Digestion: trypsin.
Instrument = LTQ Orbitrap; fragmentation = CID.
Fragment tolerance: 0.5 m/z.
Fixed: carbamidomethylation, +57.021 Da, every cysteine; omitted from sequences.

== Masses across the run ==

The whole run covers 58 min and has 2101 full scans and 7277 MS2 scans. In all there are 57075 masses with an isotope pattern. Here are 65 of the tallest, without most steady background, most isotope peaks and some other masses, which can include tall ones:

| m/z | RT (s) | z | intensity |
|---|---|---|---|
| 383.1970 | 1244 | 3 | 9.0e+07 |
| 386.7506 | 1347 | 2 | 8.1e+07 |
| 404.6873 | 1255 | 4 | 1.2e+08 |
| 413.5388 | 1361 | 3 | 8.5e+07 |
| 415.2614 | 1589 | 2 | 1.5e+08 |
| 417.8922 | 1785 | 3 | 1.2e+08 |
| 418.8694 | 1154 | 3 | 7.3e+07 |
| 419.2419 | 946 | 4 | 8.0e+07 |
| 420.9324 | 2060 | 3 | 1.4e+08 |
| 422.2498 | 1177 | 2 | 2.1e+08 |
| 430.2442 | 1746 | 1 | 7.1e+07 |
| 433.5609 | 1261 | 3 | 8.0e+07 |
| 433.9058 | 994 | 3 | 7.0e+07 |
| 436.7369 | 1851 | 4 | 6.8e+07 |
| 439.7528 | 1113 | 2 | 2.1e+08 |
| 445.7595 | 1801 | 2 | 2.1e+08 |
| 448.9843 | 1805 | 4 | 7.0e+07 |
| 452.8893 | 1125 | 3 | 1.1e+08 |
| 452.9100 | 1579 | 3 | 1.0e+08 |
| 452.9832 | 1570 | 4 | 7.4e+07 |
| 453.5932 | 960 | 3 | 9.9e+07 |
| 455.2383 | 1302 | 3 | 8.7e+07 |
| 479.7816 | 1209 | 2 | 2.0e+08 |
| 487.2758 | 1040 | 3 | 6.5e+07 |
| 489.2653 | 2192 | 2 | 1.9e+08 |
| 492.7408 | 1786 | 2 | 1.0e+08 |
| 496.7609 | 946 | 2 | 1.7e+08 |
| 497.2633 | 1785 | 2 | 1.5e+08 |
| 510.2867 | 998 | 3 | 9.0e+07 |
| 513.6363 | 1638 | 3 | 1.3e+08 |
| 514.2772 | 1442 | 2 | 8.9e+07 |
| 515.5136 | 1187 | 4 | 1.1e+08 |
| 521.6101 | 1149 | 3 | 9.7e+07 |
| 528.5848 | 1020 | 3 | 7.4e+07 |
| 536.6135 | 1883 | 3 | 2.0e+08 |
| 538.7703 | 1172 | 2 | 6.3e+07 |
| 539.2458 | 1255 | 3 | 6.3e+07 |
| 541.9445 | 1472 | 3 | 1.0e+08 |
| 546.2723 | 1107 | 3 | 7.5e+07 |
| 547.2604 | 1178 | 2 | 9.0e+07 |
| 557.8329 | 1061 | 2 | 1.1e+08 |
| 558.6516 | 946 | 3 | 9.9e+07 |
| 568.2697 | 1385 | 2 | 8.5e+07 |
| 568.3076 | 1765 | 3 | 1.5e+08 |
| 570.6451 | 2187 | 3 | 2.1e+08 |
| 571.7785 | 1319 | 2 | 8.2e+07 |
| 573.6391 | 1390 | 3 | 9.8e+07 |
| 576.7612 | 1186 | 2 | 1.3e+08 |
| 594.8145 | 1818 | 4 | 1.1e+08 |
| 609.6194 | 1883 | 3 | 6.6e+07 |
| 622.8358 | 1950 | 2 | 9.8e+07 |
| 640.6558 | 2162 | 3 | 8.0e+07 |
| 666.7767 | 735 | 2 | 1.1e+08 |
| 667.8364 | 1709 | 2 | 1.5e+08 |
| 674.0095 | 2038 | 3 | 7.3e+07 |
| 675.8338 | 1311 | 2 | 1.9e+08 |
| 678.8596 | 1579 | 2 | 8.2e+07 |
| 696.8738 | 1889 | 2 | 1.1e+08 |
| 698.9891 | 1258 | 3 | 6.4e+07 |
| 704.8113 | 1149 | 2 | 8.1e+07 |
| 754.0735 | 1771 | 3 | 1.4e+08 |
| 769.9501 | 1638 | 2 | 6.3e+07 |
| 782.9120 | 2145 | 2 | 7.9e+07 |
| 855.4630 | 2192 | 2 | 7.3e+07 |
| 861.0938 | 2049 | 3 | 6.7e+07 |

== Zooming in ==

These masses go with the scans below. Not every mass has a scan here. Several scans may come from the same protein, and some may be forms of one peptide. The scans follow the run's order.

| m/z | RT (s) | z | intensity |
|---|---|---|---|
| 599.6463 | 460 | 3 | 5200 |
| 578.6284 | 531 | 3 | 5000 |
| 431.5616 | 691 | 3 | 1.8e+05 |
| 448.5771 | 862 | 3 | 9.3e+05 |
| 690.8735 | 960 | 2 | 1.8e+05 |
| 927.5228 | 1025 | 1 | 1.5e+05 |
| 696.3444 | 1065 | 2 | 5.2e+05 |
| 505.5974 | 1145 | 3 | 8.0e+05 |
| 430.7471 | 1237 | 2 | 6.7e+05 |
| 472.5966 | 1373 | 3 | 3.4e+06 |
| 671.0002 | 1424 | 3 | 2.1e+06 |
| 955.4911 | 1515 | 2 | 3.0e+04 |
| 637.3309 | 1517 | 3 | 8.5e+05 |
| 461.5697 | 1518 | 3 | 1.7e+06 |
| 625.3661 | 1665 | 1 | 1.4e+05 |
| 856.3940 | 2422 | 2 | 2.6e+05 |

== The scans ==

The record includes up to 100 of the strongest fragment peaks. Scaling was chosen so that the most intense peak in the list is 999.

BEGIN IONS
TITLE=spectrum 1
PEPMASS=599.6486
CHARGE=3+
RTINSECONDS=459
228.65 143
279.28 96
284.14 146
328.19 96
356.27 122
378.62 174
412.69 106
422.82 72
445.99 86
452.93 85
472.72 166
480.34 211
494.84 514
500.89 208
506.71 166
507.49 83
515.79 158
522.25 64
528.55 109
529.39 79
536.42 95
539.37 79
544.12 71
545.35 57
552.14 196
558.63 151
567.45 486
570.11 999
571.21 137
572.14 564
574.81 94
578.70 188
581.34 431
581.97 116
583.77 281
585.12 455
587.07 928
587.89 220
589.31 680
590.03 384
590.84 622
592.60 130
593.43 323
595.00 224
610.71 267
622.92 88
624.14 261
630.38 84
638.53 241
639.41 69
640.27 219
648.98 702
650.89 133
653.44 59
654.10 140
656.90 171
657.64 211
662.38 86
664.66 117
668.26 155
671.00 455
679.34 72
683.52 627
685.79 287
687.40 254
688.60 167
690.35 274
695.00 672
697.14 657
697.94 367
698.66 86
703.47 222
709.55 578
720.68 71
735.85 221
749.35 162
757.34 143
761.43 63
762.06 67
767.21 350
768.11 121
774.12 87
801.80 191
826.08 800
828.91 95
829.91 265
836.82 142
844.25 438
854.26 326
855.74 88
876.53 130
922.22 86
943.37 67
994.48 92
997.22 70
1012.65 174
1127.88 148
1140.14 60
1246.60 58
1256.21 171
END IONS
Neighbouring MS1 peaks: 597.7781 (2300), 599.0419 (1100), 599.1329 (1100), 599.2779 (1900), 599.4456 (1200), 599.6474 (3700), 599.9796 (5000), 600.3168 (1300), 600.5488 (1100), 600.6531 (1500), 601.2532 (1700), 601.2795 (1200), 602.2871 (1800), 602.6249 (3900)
Matches: {"RAQPVSAGSVSSEHEKK": 0.99}
Fragment annotation: 826.08 = b16^2+, 697.14 = b14^2+, 844.25 = y7, 767.21 = b8, 854.26 = b9, 593.43 = prec-18^3+, 552.14 = b5, 515.79 = y9^2+, 757.34 = y6, 768.11 = b8 13C, 452.93 = b4, 422.82 = y7^2+, 544.12 = y10^2+, 762.06 = b15^2+, 943.37 = y8

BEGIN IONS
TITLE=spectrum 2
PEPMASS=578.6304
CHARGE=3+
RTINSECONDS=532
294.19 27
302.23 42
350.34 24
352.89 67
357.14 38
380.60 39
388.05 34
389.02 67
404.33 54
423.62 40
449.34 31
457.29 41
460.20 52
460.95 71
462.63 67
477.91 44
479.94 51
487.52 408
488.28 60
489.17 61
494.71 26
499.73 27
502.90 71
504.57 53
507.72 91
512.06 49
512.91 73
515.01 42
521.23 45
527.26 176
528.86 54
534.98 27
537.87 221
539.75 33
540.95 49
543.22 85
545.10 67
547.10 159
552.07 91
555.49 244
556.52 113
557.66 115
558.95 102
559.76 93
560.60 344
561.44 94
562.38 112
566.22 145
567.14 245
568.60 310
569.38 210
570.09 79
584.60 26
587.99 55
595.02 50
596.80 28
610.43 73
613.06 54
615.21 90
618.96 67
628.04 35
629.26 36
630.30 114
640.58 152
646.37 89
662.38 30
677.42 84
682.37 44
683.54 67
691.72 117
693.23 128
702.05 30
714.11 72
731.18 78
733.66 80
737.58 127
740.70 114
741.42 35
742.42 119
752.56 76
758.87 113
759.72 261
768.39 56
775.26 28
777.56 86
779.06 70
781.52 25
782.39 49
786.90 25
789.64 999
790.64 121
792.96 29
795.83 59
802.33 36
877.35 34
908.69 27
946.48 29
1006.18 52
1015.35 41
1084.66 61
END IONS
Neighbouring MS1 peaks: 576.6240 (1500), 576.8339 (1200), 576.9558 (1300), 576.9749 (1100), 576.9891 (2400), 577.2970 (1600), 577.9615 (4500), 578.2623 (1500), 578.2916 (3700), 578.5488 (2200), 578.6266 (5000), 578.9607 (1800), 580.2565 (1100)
Matches: not identified

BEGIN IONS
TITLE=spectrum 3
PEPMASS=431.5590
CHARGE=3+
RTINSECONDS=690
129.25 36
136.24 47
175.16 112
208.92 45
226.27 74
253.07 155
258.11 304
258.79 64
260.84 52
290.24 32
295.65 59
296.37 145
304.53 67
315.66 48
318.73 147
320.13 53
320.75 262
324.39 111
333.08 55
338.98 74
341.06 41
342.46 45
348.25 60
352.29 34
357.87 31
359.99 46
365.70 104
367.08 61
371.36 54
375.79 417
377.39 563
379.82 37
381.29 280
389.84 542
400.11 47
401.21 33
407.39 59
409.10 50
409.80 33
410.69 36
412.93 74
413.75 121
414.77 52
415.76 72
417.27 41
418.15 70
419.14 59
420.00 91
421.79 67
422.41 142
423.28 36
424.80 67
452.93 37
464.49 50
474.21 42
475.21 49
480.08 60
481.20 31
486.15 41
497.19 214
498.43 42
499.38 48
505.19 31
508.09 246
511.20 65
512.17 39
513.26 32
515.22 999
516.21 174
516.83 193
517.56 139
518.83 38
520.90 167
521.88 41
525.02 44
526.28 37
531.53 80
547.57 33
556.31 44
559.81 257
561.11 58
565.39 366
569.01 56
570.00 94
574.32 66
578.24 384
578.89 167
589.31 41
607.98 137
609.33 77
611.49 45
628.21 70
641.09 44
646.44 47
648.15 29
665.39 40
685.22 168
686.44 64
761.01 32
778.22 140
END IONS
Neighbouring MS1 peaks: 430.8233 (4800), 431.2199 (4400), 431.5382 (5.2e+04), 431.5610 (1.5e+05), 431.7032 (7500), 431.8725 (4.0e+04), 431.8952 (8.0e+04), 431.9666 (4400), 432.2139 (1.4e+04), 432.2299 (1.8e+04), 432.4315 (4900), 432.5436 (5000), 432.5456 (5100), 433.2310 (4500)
Matches: {"HDLNKGLPQDR": 0.90}
Fragment annotation: 515.22 = y4, 389.84 = b7^2+, 578.24 = y10^2+, 258.11 = y4^2+, 559.81 = b10^2+, 497.19 = y4-18, 516.21 = y4 13C, 685.22 = y6, 520.90 = y9^2+, 253.07 = b2, 778.22 = b7, 175.16 = y1, 628.21 = y5, 418.15 = y3, 480.08 = b4

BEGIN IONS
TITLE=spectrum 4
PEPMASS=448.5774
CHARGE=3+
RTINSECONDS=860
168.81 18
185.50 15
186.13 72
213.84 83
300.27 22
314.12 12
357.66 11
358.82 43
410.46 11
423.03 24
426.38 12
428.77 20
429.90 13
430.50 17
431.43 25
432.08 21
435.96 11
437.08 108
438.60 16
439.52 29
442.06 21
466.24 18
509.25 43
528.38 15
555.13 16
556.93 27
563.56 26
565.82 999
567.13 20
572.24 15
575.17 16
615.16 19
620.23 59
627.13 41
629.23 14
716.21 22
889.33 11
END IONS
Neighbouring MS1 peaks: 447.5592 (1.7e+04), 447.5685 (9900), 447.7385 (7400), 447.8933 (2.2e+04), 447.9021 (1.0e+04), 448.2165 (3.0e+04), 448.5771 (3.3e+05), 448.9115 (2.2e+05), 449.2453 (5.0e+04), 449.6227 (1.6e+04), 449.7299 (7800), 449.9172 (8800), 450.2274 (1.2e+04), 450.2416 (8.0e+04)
Matches: {"RGQGIDFQAPVR": 0.40, "ALNSIQGLDQQR picked at isotope +1": 0.15, "anything else": 0.45}
More than one sequence is compatible with the scan.
Fragment annotation, assuming the first: 565.82 = y10^2+, 213.84 = b2, 627.13 = b6, 442.06 = y4

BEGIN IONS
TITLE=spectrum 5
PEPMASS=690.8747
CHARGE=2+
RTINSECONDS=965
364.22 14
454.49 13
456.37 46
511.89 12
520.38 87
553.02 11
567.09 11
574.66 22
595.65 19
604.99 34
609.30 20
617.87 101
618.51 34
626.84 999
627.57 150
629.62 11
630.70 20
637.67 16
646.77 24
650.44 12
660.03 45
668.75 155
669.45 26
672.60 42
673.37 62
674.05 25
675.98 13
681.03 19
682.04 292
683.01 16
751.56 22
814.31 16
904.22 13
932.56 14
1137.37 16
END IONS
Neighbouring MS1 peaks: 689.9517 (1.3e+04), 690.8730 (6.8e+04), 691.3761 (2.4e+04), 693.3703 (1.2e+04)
Matches: {"DILRGAGADLHSR": 0.90}
Fragment annotation: 626.84 = y5, 682.04 = prec-18^2+, 520.38 = y10^2+

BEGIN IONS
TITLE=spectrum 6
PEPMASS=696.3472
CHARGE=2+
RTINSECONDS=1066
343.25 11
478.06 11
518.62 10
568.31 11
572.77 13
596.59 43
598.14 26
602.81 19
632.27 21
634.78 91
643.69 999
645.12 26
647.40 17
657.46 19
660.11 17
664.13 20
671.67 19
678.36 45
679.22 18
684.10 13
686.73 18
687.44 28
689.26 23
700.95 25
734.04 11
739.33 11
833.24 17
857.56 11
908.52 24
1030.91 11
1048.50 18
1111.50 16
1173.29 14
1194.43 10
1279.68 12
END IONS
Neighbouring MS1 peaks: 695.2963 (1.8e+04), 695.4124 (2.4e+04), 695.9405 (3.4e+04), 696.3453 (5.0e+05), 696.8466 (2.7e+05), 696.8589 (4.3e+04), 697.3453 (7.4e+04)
Matches: {"DLDAEVAAERFR": 0.70, "anything else": 0.30}
Fragment annotation: 643.69 = b6, 678.36 = y5, 687.44 = prec-18^2+, 679.22 = y5 13C

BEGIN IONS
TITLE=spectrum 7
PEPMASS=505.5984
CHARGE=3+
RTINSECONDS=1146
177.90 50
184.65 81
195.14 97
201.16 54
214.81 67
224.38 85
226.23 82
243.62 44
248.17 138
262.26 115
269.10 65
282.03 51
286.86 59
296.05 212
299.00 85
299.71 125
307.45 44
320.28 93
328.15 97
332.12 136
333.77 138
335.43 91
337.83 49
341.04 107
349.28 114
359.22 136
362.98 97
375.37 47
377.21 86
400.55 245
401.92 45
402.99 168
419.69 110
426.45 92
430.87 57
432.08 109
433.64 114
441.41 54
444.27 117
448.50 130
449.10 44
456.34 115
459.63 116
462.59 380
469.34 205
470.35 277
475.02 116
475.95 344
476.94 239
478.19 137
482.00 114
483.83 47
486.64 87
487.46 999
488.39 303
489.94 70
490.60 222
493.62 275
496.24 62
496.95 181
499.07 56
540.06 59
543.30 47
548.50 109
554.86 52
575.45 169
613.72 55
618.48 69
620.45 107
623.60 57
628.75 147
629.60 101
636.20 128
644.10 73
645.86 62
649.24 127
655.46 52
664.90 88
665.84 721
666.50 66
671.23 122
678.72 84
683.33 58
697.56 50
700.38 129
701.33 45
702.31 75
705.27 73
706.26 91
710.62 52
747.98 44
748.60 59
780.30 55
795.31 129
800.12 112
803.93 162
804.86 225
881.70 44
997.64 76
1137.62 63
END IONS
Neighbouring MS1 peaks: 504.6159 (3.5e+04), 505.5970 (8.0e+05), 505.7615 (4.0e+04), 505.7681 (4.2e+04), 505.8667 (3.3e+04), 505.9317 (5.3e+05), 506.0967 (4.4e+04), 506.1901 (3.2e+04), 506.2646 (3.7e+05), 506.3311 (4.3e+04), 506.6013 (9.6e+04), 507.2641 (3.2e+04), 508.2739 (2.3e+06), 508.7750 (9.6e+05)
Matches: {"DALVHCRKVSSSR": 0.55, "anything else": 0.45}
Fragment annotation: 490.60 = y8^2+ or b8^2+, 332.12 = y6^2+ or y3-17, 700.38 = y12^2+, 671.23 = b12^2+, 262.26 = y2, 349.28 = y3, 664.90 = y11^2+

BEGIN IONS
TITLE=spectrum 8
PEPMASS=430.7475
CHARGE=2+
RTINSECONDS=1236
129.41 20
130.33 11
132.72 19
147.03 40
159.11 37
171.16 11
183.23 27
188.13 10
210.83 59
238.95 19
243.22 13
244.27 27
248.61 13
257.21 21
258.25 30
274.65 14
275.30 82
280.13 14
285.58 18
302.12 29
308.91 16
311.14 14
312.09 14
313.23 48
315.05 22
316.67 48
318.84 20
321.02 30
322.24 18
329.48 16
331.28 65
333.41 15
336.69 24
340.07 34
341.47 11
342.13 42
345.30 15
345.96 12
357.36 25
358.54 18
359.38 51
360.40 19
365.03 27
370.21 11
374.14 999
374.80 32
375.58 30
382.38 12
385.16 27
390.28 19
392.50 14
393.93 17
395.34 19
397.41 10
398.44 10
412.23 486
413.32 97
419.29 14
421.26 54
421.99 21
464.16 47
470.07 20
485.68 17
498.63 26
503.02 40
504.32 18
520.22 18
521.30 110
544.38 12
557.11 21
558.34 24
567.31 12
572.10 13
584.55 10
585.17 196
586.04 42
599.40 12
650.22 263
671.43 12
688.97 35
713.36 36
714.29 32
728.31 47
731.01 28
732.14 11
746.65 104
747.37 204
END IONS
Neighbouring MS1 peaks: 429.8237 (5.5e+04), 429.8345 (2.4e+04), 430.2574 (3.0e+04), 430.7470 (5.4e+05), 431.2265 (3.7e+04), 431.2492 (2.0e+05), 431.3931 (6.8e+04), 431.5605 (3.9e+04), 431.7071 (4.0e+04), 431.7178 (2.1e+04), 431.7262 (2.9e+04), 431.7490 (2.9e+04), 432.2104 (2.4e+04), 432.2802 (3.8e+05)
Matches: {"LIENDKK picked at isotope +1": 0.45, "anything else": 0.55}
Fragment annotation: 374.14 = y6^2+, 585.17 = b5, 746.65 = y6, 275.30 = y2, 728.31 = y6-18, 586.04 = b5 13C, 147.03 = y1, 713.36 = b6, 258.25 = y2-17, 257.21 = y2-18

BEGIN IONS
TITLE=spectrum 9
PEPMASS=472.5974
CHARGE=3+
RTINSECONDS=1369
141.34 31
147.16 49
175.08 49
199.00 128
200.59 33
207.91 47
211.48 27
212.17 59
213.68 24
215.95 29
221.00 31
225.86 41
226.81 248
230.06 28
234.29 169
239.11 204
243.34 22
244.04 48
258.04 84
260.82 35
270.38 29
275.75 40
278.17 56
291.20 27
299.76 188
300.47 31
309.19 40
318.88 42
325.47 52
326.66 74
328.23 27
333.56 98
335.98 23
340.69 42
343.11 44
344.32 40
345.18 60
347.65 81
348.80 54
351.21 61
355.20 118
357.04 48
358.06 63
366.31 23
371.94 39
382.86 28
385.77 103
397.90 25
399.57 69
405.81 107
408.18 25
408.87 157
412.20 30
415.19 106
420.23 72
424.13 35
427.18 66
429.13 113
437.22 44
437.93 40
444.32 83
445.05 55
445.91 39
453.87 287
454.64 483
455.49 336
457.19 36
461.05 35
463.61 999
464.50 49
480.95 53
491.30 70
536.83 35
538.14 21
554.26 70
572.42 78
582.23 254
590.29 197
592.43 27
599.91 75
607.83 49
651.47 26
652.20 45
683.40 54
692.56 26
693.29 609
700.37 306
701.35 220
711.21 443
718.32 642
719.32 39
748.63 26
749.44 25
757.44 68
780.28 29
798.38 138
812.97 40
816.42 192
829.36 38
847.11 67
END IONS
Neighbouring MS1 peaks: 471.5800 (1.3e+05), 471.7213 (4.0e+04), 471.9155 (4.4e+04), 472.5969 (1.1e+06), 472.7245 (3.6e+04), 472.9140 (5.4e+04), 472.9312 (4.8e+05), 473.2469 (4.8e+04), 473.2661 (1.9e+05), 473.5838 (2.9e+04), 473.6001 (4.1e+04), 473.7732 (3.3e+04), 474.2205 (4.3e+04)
Matches: unassigned

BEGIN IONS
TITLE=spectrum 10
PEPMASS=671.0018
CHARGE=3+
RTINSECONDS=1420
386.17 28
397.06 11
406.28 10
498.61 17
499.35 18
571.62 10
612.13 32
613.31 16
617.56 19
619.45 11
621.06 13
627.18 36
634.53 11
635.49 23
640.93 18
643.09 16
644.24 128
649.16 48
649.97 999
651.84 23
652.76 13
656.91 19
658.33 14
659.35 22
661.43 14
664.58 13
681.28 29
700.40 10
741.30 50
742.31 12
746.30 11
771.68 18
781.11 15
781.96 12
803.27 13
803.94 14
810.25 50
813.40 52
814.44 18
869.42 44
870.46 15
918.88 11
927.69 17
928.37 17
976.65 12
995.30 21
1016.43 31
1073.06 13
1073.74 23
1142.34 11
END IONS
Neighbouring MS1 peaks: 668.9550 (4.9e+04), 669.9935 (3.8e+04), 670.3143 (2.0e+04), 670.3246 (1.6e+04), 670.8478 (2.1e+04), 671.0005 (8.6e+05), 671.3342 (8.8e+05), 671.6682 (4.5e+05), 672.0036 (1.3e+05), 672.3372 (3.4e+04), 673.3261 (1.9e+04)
Matches: {"SAGYVSPFGEM[Oxidation]VANDILPK": 0.60, "anything else": 0.40}
Fragment annotation: 644.24 = b7-18, 869.42 = y8, 612.13 = b12-18^2+, 1016.43 = y9, 681.28 = y6-18, 995.30 = b10, 870.46 = y8 13C

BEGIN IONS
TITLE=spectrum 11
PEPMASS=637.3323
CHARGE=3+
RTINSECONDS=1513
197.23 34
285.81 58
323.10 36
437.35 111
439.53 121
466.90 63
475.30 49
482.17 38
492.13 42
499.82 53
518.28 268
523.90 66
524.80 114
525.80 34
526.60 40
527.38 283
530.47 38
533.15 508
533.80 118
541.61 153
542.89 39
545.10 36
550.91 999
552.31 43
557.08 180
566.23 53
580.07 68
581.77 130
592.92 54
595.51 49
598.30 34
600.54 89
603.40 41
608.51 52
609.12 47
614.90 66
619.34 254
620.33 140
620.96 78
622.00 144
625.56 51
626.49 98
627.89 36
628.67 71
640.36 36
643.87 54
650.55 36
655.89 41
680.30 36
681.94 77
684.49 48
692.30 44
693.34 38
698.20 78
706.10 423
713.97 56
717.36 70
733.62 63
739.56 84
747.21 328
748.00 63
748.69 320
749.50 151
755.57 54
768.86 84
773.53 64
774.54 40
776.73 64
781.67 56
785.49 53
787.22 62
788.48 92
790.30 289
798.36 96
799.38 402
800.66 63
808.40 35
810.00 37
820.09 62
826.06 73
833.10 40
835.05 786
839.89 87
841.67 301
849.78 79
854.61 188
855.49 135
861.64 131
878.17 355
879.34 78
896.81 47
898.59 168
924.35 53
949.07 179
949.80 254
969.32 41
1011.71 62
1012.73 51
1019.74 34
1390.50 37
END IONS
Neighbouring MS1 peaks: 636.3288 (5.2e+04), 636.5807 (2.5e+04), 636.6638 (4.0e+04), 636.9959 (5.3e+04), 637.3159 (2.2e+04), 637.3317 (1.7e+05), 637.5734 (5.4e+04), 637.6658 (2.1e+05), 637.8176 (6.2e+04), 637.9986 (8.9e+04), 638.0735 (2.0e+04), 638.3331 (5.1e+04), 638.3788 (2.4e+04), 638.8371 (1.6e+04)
Matches: {"MAESSDQVLSFLRDLAK": 0.85, "anything else": 0.15}
Fragment annotation: 790.30 = y14^2+, 527.38 = y14^3+, 949.80 = y8, 854.61 = y15^2+, 581.77 = y10^2+, 524.80 = b10^2+, 603.40 = b6-18

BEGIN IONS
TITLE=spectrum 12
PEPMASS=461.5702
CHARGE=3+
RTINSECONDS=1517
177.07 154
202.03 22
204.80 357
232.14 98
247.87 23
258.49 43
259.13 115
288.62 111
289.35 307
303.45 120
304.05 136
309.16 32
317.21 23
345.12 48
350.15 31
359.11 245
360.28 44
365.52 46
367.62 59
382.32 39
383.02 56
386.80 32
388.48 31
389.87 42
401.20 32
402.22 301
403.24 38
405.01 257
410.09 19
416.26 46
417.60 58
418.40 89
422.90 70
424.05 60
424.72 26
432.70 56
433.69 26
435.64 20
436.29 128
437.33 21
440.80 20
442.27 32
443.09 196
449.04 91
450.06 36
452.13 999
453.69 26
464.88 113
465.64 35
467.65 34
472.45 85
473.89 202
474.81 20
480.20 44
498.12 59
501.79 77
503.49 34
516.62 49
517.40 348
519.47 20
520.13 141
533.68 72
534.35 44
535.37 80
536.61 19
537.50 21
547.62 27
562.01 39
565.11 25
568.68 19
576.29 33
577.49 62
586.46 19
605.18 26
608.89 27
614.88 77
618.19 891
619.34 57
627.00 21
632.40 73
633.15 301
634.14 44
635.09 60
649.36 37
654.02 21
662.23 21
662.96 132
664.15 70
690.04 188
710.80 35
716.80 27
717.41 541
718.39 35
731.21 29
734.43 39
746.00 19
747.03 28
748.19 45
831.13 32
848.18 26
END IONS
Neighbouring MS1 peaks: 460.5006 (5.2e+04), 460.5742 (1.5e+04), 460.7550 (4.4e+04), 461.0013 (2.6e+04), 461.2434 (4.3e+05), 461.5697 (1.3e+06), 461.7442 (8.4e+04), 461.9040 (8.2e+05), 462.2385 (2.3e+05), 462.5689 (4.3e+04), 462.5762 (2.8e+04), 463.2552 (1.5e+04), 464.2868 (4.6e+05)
Matches: unidentified

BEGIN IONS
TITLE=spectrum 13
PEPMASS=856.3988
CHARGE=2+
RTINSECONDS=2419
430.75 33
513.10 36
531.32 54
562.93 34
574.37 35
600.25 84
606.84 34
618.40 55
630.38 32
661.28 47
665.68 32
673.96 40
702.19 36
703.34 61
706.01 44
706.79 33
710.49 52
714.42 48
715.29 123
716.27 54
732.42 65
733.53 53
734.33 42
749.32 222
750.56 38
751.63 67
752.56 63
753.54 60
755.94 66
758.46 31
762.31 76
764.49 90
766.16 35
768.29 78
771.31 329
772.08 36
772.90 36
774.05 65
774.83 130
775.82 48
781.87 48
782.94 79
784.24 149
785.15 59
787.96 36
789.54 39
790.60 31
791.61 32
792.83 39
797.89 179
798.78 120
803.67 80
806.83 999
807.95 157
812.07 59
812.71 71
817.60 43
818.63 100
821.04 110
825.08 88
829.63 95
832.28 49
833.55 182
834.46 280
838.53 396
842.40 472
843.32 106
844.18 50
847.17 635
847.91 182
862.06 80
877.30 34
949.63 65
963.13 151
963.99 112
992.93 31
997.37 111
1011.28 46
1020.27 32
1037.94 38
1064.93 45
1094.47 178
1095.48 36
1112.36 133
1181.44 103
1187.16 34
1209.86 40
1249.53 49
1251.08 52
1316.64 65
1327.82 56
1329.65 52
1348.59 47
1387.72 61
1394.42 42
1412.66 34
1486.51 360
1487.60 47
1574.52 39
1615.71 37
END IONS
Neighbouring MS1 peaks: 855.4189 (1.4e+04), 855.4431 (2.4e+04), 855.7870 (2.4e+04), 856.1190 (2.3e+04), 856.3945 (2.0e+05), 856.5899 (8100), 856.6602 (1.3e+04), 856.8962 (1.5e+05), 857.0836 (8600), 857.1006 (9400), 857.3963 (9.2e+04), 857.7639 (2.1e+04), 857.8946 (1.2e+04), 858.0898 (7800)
Matches: unidentified

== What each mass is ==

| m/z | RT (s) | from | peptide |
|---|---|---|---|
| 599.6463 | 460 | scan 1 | RAQPVSAGSVSSEHEKK |
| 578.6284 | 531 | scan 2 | not assigned |
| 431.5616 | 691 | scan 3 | HDLNKGLPQDR |
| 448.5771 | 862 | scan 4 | RGQGIDFQAPVR (only a guess) |
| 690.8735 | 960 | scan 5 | DILRGAGADLHSR |
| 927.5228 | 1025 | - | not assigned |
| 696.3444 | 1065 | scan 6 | DLDAEVAAERFR (uncertain) |
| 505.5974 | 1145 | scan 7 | DALVHCRKVSSSR (uncertain) |
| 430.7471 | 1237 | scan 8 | LIENDKK picked at isotope +1 (only a guess) |
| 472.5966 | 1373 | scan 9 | not assigned |
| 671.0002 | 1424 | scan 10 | SAGYVSPFGEM[Oxidation]VANDILPK (uncertain) |
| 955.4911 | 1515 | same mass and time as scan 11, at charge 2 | MAESSDQVLSFLRDLAK |
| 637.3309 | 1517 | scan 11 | MAESSDQVLSFLRDLAK |
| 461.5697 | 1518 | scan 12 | not assigned |
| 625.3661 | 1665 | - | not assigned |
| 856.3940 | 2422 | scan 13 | not assigned |